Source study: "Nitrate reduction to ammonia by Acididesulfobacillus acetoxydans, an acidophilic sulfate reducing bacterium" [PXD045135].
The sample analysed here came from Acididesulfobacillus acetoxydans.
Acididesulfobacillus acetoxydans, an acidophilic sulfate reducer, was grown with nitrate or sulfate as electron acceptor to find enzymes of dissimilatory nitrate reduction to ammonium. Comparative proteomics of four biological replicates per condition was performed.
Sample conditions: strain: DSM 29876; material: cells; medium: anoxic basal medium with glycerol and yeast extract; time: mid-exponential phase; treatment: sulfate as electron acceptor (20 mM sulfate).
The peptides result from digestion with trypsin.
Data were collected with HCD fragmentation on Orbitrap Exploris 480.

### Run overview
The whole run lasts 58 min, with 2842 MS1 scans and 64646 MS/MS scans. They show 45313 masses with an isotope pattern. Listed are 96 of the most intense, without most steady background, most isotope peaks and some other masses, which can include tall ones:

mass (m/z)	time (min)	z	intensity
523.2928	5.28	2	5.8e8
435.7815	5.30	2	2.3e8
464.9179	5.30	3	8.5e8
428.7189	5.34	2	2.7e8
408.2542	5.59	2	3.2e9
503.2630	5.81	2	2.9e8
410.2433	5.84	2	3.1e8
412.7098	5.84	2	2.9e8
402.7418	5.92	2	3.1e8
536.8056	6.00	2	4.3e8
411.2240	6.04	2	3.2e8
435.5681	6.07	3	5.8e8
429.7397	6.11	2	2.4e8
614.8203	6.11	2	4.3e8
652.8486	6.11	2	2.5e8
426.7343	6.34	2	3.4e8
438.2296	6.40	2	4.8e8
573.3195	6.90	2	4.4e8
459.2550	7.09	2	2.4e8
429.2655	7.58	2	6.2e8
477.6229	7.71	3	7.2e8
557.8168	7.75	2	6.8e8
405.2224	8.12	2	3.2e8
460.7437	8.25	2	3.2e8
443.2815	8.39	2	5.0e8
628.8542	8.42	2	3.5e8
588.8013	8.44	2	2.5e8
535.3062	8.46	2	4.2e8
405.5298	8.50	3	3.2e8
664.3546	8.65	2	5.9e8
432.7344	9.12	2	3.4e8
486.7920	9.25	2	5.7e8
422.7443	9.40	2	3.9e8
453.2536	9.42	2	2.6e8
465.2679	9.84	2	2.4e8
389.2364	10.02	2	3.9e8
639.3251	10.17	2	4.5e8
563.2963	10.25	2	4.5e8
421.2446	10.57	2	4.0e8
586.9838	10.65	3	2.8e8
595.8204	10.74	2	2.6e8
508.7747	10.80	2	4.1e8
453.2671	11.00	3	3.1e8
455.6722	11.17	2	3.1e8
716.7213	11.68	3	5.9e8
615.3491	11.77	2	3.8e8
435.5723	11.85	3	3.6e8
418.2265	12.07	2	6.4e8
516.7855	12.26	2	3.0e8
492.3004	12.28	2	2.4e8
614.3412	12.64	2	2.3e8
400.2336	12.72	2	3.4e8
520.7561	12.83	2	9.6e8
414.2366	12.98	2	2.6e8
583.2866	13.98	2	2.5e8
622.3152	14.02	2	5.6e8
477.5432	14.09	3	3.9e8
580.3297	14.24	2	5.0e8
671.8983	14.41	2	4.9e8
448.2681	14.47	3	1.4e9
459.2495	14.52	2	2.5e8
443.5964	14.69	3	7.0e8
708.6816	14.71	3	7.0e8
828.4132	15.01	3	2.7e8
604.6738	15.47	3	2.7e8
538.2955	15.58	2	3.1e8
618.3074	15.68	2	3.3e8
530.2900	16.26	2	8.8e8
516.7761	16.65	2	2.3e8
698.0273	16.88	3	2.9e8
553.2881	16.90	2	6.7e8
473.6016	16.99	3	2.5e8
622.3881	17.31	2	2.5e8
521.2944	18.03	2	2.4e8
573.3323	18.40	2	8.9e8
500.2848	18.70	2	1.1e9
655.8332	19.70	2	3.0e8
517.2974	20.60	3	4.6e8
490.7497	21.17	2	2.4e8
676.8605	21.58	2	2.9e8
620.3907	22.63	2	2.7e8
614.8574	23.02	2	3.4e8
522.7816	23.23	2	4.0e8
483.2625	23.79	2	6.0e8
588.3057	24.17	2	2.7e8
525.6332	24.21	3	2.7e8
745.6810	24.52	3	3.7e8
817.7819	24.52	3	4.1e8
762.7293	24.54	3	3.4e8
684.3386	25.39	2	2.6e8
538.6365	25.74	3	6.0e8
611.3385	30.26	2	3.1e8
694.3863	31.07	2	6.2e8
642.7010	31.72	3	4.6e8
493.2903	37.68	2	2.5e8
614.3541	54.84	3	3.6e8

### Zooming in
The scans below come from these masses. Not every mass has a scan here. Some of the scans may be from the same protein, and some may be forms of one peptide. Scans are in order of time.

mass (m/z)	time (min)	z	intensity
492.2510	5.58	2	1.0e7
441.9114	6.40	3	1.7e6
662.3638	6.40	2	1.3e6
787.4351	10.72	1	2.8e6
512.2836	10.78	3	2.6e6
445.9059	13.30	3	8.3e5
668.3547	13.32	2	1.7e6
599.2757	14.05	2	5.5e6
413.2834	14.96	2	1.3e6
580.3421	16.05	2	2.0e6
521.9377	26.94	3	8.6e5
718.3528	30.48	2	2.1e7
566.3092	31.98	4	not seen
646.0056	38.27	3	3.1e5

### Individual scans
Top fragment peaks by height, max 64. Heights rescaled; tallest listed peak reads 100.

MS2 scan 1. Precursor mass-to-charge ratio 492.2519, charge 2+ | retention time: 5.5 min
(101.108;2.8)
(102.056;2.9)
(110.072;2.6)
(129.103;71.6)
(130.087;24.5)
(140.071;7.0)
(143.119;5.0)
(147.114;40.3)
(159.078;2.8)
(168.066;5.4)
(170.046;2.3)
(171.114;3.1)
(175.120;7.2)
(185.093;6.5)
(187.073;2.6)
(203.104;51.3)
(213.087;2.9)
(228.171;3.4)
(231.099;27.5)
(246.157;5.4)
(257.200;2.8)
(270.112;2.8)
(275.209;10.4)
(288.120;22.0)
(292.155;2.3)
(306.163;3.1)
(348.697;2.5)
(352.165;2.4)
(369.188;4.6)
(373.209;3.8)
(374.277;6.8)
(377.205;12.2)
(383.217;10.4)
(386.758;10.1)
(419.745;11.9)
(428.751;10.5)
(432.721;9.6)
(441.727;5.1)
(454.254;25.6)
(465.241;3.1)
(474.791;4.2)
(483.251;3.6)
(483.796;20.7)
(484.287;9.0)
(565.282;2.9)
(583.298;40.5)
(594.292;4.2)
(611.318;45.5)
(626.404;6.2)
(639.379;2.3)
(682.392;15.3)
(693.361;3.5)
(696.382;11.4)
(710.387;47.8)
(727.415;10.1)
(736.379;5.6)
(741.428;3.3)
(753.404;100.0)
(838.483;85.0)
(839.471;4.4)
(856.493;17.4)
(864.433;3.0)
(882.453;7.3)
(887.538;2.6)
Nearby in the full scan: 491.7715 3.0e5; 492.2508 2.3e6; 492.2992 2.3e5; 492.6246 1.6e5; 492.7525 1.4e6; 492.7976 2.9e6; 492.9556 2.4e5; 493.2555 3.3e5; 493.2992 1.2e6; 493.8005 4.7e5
Peak assignments:
y1 +R	175.120
y2 +A	246.157
y3 +H	383.217
y4 +A	454.254
y5 +E	583.298
y5^2	292.155
y6 +L	696.382
y6^2	348.697
y7 +G	753.404
y7^2	377.205
y8 +E	882.453
y8^2	441.727
b2 +TE	231.099
b3 +G	288.120
y5-H2O	565.282
y7-NH3	736.379
y8-H2O	864.433
y8-H2O^2	432.721
b2-H2O	213.087
b3-H2O	270.112
a2	203.104
precursor-H2O^2	483.251
internal GL-CO	143.119
internal EG-CO	159.078
internal GL	171.114
internal EG	187.073
imm E	102.056
imm H	110.072
Suggested sequence: TEGLEAHAR, probability 99%
Protein: Histidinol dehydrogenase (hisD, A0A8S0X6C4)

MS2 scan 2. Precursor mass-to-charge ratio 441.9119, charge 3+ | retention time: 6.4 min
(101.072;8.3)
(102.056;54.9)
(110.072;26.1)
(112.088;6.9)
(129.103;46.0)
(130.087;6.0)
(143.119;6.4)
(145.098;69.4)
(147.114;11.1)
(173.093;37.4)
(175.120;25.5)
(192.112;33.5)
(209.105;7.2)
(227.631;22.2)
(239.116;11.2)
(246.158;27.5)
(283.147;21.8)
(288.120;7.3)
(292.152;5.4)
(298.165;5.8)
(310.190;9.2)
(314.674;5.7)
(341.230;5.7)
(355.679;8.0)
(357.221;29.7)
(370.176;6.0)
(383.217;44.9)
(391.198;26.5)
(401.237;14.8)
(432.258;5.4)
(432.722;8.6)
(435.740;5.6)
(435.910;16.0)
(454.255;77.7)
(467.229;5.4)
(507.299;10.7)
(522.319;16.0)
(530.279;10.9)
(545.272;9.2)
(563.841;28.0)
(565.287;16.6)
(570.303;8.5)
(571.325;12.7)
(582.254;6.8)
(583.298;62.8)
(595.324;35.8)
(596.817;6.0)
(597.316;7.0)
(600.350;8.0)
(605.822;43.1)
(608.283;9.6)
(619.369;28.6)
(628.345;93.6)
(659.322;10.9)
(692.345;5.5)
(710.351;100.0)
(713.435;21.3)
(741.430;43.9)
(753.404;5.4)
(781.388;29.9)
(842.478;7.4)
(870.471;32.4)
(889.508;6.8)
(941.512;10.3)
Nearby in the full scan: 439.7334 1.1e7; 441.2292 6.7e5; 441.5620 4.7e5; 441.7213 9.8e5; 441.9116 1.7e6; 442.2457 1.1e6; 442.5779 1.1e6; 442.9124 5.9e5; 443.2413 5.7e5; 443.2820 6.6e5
Against scan 1, the neutral mass is about 340.22 Da heavier. The peaks in common include scan 1's y1, y2, y3, y4, y5, y5^2 and y7. Shifted by that mass: scan 1's b2 to 571.325 (b5 here), b3 to 628.345 (b6 here).
Peak assignments:
y1 +R	175.120
y2 +A	246.158
y3 +H	383.217
y3^2	192.112
y4 +A	454.255
y4^2	227.631
y5 +E	583.298
y5^2	292.152
y7 +GL	753.404
y10^2 +RTE	570.303
y11^2 +A	605.822
b3 +LAR	341.230
b5 +TE	571.325
b6 +G	628.345
b6^2	314.674
b7 +L	741.430
b8 +E	870.471
b8^2	435.740
b9 +A	941.512
y5-H2O	565.287
y5-H2O^2	283.147
y8-H2O^2	432.722
y11-H2O^2	596.817
a6	600.350
a7	713.435
a8	842.478
precursor-H2O^3	435.910
internal AH	209.105
internal TEG	288.120
imm E	102.056
imm H	110.072
imm R-NH3	112.088
y11-H2O^2 iso1	597.316
Suggested sequence: LARTEGLEAHAR, probability 99%
Protein: Histidinol dehydrogenase (hisD, A0A8S0X6C4)
Likely co-fragmented peptide: THPTGNVPPHLR, 3+, precursor 442.58. Ions: b2 239.116, y4 522.319, b6 608.283, y5 619.369, y8 889.508

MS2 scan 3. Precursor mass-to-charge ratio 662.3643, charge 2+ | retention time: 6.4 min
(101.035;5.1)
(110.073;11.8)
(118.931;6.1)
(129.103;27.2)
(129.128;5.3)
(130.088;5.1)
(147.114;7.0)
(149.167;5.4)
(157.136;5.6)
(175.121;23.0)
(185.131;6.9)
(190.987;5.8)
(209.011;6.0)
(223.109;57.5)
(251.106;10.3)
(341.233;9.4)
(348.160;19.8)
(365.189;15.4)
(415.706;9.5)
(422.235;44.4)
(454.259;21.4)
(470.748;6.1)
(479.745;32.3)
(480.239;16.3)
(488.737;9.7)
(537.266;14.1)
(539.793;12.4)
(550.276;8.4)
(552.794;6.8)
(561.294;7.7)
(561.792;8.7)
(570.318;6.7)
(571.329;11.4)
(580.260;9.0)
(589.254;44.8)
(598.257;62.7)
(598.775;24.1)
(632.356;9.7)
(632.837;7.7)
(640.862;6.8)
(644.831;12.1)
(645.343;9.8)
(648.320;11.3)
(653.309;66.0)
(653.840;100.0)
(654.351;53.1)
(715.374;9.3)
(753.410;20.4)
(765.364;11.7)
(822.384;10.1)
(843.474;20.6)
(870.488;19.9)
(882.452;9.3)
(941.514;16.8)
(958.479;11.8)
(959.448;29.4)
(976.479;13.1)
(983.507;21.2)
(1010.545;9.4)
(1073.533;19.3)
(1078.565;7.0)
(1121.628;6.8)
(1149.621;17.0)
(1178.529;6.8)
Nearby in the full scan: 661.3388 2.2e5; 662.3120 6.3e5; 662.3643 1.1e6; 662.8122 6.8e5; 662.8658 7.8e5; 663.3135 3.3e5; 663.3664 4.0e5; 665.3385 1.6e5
The same neutral mass as scan 2, in a different charge state and at about the same time. Shared peaks include scan 2's b3, b5, b8, b9, y1, y4 and y7.
Peak assignments:
y1 +R	175.121
y4 +AHA	454.259
y7 +GLE	753.410
y8 +E	882.452
y9 +T	983.507
b2 +LA	185.131
b3 +R	341.233
b5 +TE	571.329
b8 +GLE	870.488
b9 +A	941.514
b10 +H	1078.565
b10^2	539.793
b11 +A	1149.621
y10-H2O^2	561.294
y10-NH3^2	561.792
a2	157.136
a11	1121.628
imm H	110.073
Suggested sequence: LARTEGLEAHAR, probability 99%
Protein: Histidinol dehydrogenase (hisD, A0A8S0X6C4)

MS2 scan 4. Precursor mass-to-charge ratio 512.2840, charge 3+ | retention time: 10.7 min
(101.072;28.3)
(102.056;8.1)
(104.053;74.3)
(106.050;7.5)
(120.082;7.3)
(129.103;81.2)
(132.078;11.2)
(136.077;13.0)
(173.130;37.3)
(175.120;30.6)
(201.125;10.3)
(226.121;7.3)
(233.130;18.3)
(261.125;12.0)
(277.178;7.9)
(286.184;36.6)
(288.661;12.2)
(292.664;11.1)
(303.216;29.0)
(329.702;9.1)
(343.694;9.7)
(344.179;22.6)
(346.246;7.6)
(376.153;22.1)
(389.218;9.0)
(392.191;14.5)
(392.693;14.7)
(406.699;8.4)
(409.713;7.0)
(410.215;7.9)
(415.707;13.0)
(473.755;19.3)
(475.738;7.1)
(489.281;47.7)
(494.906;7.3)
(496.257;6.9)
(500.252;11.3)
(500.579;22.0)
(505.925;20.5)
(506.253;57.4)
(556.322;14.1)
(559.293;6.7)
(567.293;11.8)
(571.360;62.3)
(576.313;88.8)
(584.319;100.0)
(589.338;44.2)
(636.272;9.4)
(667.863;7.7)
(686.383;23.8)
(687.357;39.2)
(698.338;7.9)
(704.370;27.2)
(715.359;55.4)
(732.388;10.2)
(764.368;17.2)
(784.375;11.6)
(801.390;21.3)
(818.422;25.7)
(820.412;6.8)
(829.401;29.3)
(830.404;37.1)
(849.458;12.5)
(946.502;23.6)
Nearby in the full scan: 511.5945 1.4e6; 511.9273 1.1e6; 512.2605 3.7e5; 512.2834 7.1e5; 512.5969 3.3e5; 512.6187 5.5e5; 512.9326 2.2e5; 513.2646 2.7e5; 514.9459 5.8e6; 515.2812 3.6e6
Peak assignments:
y3 +KAK	346.246
y5 +PQ	571.360
y5^2	286.184
y8 +PYD	946.502
y8^2	473.755
y11^2 +KPY	667.863
b2 +SL	201.125
b5 +KPY	589.338
b6 +P	686.383
b6^2	343.694
b7 +Y	849.458
y1-H2O	129.103
a2	173.130
internal PYD	376.153
internal KPY	389.218
internal PYPYD	636.272
imm Q	101.072
imm Y	136.077
Suggested sequence: SLKPYPYDPQKAK, probability 99%
Protein: Glutathione-binding protein GsiB (DEACI_3785, A0A8S0X7J9)

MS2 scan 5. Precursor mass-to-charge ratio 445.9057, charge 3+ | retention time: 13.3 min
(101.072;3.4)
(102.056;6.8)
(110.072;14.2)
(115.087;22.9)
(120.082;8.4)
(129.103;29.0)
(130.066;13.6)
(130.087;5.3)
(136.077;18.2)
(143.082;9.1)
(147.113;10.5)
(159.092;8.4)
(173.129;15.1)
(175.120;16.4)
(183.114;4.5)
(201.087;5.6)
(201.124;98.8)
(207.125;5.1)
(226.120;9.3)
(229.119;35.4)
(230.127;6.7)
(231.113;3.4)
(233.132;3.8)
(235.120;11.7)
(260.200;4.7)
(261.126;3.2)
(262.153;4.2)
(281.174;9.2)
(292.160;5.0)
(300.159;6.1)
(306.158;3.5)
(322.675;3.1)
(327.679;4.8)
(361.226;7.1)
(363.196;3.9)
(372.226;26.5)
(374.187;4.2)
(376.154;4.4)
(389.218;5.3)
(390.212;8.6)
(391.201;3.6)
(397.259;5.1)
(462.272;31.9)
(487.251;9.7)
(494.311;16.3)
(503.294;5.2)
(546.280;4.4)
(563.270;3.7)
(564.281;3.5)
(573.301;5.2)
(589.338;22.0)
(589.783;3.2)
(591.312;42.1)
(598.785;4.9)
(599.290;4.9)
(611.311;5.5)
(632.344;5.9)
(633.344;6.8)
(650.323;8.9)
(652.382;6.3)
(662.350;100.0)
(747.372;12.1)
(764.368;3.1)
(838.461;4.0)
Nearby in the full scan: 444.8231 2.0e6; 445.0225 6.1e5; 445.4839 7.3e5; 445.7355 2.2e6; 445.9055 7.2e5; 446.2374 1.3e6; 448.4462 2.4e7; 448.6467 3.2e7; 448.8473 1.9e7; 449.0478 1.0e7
Compared with scan 4, the neutral mass is about 199.13 Da lighter. Recurring here: scan 4's b2 and b5. Moved by the same mass, divided by the ion's charge: that scan's y3 to 147.113 (y1 here), y5 to 372.226 (y3 here), y8 to 747.372 (y6 here), y8^2 to 374.187 (y6^2 here).
Peak assignments:
y1 +K	147.113
y3 +PQ	372.226
y4 +D	487.251
y5 +Y	650.323
y6 +P	747.372
y6^2	374.187
b2 +SL	201.124
b5 +KPY	589.338
y1-H2O	129.103
y1-NH3	130.087
b2-H2O	183.114
a2	173.129
internal PYD	376.154
internal KPY	389.218
imm Q	101.072
imm Y	136.077
Suggested sequence: SLKPYPYDPQK, probability 99%
Protein: Glutathione-binding protein GsiB (DEACI_3785, A0A8S0X7J9)
Likely co-fragmented peptide: AAGYRPHTSWSAPHIK, 4+, precursor 445.48. Ions: b2 143.082, y2 260.200, y3 397.259, y4 494.311, y6 652.382, y7 838.461

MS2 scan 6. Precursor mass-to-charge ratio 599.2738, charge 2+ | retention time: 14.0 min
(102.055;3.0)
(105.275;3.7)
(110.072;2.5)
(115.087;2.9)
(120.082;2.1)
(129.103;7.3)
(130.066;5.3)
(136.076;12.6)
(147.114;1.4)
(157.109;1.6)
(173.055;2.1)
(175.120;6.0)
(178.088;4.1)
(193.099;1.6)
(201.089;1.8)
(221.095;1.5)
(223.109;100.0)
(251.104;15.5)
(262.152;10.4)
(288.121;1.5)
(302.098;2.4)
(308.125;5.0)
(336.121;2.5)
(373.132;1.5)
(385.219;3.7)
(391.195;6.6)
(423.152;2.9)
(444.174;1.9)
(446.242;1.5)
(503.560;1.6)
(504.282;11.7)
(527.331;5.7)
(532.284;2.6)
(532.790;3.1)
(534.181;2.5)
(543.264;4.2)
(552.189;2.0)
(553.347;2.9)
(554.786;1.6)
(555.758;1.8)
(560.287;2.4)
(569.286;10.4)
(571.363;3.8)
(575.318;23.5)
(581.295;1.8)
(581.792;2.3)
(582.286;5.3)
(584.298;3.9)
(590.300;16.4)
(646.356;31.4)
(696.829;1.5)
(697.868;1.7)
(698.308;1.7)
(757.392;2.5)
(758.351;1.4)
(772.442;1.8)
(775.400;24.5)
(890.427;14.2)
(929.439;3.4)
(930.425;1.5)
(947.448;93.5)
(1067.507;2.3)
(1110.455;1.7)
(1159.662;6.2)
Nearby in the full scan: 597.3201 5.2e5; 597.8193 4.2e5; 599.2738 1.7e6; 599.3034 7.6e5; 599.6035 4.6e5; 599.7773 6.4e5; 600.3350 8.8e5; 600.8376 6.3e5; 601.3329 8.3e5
Peak assignments:
y1 +R	175.120
y2 +S	262.152
y3 +E	391.195
y4 +L	504.282
y5 +A	575.318
y6 +A	646.356
y7 +E	775.400
y8 +D	890.427
y9 +G	947.448
y10^2 +Y	555.758
b2 +SY	251.104
b3 +G	308.125
b4 +D	423.152
y1-H2O	157.109
y7-H2O	757.392
y9-H2O	929.439
y9-NH3	930.425
b5-H2O	534.181
a2	223.109
internal GD	173.055
internal YG-CO	193.099
internal EA	201.089
internal YG	221.095
internal GDE	302.098
internal YGD	336.121
imm E	102.055
imm Y	136.076
Suggested sequence: SYGDEAALESR, probability 99%
Protein: Histidinol dehydrogenase (hisD, A0A8S0X6C4)

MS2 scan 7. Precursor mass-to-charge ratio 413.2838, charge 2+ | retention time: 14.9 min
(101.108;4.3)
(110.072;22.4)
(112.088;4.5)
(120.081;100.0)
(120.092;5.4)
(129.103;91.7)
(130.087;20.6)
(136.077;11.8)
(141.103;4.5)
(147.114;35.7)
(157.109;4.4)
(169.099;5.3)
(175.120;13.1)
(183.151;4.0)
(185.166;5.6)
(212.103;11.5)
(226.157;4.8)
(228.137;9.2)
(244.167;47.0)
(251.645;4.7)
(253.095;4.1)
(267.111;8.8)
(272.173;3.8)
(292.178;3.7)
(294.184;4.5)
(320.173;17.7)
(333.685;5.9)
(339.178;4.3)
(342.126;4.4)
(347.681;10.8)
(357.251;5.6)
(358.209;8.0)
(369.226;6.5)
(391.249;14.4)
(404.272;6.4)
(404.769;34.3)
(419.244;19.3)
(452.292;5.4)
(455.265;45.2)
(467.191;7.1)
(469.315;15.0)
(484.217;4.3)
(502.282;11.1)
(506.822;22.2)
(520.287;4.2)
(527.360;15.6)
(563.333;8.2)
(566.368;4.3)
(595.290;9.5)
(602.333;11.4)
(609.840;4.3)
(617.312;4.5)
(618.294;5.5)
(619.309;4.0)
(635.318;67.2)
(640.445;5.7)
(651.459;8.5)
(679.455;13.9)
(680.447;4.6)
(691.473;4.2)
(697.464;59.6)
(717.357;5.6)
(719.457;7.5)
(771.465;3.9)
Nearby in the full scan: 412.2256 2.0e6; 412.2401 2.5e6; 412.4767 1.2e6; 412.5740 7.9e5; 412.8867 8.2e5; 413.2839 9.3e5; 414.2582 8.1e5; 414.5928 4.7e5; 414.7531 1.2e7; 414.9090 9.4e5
Peak assignments:
y1 +K	147.114
y3 +PL	357.251
y5 +LG	527.360
y6 +L	640.445
y7 +G	697.464
b5	469.315
b6 +P	566.368
b7 +L	679.455
y1-H2O	129.103
y1-NH3	130.087
b2-NH3	169.099
b5-NH3	452.292
b5-H2O^2	226.157
a1	101.108
a7	651.459
precursor-NH3^2	404.769
Suggested sequence: KGLLGPLK, probability 99%
Protein: Glutathione-binding protein GsiB (DEACI_3785, A0A8S0X7J9)
Likely co-fragmented peptide: RYVTDFPNPK, 3+, precursor 412.89. Ions: y2 244.167, b2 320.173, y3 358.209, b3 419.244, y4 455.265, b4 520.287, y5 602.333, b5 635.318, y6 717.357

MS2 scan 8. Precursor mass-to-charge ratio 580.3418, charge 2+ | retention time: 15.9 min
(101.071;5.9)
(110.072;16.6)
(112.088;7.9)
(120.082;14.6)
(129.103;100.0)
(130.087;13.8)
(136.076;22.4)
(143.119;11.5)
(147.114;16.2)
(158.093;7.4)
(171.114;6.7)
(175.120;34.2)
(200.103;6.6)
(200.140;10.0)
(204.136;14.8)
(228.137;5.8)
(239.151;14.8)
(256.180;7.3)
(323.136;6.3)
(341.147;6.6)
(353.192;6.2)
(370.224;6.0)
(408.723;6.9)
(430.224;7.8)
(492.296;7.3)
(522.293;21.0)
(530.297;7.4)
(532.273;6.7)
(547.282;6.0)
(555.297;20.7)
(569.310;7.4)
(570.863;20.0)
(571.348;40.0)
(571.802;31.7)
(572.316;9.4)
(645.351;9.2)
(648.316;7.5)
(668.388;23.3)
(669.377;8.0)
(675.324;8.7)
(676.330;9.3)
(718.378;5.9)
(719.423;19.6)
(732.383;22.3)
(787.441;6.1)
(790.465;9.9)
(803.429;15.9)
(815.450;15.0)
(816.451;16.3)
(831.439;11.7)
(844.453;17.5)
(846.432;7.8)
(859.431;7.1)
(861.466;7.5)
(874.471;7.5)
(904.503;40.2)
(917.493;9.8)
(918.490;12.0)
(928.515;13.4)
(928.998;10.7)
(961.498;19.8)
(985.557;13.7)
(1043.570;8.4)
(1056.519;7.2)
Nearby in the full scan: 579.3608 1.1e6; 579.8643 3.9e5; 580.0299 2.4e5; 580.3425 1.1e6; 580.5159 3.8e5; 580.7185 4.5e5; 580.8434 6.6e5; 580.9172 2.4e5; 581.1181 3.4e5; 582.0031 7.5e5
Peak assignments:
y1 +R	175.120
y4 +FLG	492.296
y7 +GAV	719.423
y8 +A	790.465
y9 +N	904.503
b2 +VR	256.180
b3 +N	370.224
b6 +AGA	569.310
b7 +V	668.388
b8 +F	815.450
b10 +LG	985.557
y1-NH3	158.093
y10-NH3	1043.570
y10-NH3^2	522.293
b2-NH3	239.151
b3-NH3	353.192
internal GAV	228.137
imm R-NH3	112.088
imm F	120.082
Suggested sequence: VRNAGAVFLGR, probability 99%
Protein: Histidinol dehydrogenase (hisD, A0A8S0X6C4)
Likely co-fragmented peptide: QASAASLDEIR, 2+, precursor 580.80. Ions: b2 200.103, y4 532.273, y7 803.429, y8 874.471, y9 961.498

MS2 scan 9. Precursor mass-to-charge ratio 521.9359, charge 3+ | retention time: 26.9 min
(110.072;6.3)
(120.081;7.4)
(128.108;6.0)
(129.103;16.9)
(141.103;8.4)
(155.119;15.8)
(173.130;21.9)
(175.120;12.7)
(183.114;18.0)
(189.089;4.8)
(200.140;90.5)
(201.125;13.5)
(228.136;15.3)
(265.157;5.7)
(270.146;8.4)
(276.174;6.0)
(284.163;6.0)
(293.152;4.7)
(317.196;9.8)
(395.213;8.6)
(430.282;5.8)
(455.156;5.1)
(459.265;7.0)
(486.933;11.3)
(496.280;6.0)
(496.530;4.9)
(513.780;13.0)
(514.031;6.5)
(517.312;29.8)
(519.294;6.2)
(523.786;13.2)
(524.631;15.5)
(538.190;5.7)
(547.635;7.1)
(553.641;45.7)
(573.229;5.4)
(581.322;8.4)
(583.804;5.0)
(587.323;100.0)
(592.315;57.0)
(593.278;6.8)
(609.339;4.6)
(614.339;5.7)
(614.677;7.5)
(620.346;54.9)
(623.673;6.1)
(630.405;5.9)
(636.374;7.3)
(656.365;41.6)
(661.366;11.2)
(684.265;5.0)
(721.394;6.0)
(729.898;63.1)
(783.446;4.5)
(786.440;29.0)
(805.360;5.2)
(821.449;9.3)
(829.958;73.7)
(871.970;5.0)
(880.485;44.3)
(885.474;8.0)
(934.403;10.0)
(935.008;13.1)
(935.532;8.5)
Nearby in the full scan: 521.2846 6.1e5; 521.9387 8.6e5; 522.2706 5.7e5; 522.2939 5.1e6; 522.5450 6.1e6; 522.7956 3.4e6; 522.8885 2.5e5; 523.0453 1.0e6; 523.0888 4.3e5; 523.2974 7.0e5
Peak assignments:
y1 +R	175.120
y3 +AA	317.196
y4 +L	430.282
y5 +S	517.312
b5	593.278
b7 +PD	805.360
b8 +E	934.403
imm F	120.081
Suggested sequence: KMADFPDEISLAAR, probability 90%
Protein: Arginine--tRNA ligase (argS, A0A8S0W6D8)
Likely co-fragmented peptide: HSDDTQPFSALAFK, 3+, precursor 521.92. Ions: b4 455.156, y6 636.374, b6 684.265, y7 783.446

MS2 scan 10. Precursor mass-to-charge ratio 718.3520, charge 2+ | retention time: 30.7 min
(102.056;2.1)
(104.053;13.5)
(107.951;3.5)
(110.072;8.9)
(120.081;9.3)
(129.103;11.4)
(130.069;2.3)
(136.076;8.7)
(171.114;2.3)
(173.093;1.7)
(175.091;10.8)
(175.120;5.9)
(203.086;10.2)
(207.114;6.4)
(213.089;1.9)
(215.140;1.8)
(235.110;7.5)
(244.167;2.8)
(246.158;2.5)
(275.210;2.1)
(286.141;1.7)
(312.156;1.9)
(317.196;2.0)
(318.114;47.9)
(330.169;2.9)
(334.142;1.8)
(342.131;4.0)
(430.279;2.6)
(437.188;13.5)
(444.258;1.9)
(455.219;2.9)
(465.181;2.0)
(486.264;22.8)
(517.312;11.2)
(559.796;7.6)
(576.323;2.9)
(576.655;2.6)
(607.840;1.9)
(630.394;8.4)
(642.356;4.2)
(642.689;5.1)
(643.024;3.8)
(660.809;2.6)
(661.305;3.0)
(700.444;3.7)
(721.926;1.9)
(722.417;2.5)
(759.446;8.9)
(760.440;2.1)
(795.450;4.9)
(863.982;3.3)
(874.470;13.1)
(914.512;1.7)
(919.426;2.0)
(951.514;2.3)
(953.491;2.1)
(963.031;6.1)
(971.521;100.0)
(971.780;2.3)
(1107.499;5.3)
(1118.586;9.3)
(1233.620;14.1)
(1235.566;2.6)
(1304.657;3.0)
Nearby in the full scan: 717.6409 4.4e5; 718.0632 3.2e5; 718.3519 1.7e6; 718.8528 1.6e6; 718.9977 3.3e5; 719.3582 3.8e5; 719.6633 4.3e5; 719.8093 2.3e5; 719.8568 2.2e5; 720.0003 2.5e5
Against scan 9, the neutral mass is about 128.10 Da lighter. Recurring here: scan 9's y1, y3, y4 and y5. Shifted by that mass: scan 9's b5 to 465.181 (b4 here).
Peak assignments:
y1 +R	175.120
y2 +A	246.158
y3 +A	317.196
y4 +L	430.279
y5 +S	517.312
y6 +I	630.394
y7 +E	759.446
y8 +D	874.470
y9 +P	971.521
y9^2	486.264
y10 +F	1118.586
y10^2	559.796
y11 +D	1233.620
y12 +A	1304.657
b2 +MA	203.086
b3 +D	318.114
b4 +F	465.181
a2	175.091
a4	437.188
internal PD	213.089
internal EIS-H2O	312.156
internal EIS	330.169
internal ADF	334.142
internal PDE	342.131
internal PDEI	455.219
imm E	102.056
imm M	104.053
imm F	120.081
Suggested sequence: MADFPDEISLAAR, probability 99%
Protein: Arginine--tRNA ligase (argS, A0A8S0W6D8)

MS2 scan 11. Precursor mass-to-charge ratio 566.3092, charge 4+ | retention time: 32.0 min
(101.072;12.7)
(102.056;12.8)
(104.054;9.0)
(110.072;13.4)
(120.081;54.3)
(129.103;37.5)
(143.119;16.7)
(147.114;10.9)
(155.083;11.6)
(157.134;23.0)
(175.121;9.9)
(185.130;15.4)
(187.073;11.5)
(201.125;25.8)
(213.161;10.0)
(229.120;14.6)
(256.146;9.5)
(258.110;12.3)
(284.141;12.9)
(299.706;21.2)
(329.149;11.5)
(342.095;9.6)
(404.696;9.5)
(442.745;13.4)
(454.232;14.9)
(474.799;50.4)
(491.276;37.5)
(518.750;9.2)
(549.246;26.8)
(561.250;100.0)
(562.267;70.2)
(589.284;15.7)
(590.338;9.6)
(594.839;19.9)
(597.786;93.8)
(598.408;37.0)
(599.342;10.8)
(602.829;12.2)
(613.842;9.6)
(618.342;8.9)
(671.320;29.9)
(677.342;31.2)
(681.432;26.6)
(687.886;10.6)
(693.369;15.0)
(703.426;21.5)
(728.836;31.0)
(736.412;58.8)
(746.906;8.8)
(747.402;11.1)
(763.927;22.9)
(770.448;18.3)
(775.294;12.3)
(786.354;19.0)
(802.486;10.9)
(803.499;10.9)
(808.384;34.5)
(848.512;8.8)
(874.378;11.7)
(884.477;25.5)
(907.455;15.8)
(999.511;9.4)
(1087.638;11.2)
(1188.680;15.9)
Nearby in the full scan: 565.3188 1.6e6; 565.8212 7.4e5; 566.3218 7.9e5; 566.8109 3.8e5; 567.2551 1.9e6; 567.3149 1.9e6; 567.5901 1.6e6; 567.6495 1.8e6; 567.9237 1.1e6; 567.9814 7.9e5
Peak assignments:
y1 +R	175.121
y7	884.477
y7^2	442.745
y8 +D	999.511
y10^2 +VK	613.842
y17^3	693.369
b2 +IA	185.130
b6-H2O	677.342
a2	157.134
imm Q	101.072
imm E	102.056
imm H	110.072
imm F	120.081
Suggested sequence: IAPEHFELVVKDPQQWLGR, probability 90%
Protein: Histidinol dehydrogenase (hisD, A0A8S0X6C4)

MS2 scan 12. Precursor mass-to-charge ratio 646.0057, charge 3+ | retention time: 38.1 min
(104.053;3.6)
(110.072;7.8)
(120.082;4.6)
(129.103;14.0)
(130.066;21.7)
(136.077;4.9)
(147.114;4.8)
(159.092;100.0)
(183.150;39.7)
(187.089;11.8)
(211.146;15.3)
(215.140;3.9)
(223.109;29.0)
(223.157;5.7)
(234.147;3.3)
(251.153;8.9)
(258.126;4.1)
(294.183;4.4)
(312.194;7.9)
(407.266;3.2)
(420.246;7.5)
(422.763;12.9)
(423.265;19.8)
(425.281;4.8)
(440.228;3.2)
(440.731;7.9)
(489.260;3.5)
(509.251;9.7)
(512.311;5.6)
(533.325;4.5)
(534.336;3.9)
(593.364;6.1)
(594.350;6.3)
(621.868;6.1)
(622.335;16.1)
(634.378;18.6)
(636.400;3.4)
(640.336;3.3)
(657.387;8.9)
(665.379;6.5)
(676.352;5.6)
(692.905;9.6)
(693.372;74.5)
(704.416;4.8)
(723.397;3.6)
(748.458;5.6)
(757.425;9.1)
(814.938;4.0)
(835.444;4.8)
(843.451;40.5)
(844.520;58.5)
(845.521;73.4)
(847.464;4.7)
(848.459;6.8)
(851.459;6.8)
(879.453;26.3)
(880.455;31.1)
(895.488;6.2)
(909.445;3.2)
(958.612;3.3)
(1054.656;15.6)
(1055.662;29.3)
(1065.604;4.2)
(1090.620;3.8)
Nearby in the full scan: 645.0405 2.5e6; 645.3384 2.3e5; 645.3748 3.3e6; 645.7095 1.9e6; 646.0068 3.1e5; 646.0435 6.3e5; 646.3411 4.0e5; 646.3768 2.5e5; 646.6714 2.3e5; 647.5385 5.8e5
Peak assignments:
y5^2	294.183
y11^2	621.868
y12^2 +A	657.387
y13^2 +A	692.905
y14^2 +E	757.425
y15^2 +D	814.938
y16^2 +G	843.451
a2	223.109
imm Y	136.077
Suggested sequence: SYGDEAALESRVAEILGR, probability 90%
Protein: Histidinol dehydrogenase (hisD, A0A8S0X6C4)
Likely co-fragmented peptide: HLSNGLAWPIPITLSVSK, 3+, precursor 645.04. Ions: y1 147.114, y2 234.147, b2 251.153, y4 420.246, b5 509.251, b6 622.335, y6 634.378, b7 693.372, y8 844.520, b8 879.453, y10 1054.656

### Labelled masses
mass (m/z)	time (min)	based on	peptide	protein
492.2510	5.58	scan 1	TEGLEAHAR	hisD
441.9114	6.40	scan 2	LARTEGLEAHAR	hisD
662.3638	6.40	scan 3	LARTEGLEAHAR	hisD
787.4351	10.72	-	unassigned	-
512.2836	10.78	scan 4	SLKPYPYDPQKAK	Glutathione-binding protein GsiB (A0A8S0X7J9)
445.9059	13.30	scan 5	SLKPYPYDPQK	Glutathione-binding protein GsiB (A0A8S0X7J9)
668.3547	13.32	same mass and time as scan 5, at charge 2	SLKPYPYDPQK	Glutathione-binding protein GsiB (A0A8S0X7J9)
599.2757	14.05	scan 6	SYGDEAALESR	hisD
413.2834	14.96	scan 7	KGLLGPLK	Glutathione-binding protein GsiB (A0A8S0X7J9)
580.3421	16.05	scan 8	VRNAGAVFLGR	hisD
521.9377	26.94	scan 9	KMADFPDEISLAAR	argS
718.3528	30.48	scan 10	MADFPDEISLAAR	argS
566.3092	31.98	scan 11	IAPEHFELVVKDPQQWLGR	hisD
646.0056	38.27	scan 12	SYGDEAALESRVAEILGR	hisD

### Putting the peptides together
- Scans 1, 2, 3, 6, 8, 11 and 12: 6 peptides of Histidinol dehydrogenase (hisD, A0A8S0X6C4). These scans cover residues 18-35, 320-349 and 407-418 of its 463 residues.
- Scans 4, 5 and 7: 3 peptides of Glutathione-binding protein GsiB (DEACI_3785, A0A8S0X7J9). These scans cover residues 230-237 and 434-446 of its 613 residues.
- Scans 9 and 10: 2 peptides of Arginine--tRNA ligase (argS, A0A8S0W6D8). These scans cover residues 484-497 of its 561 residues.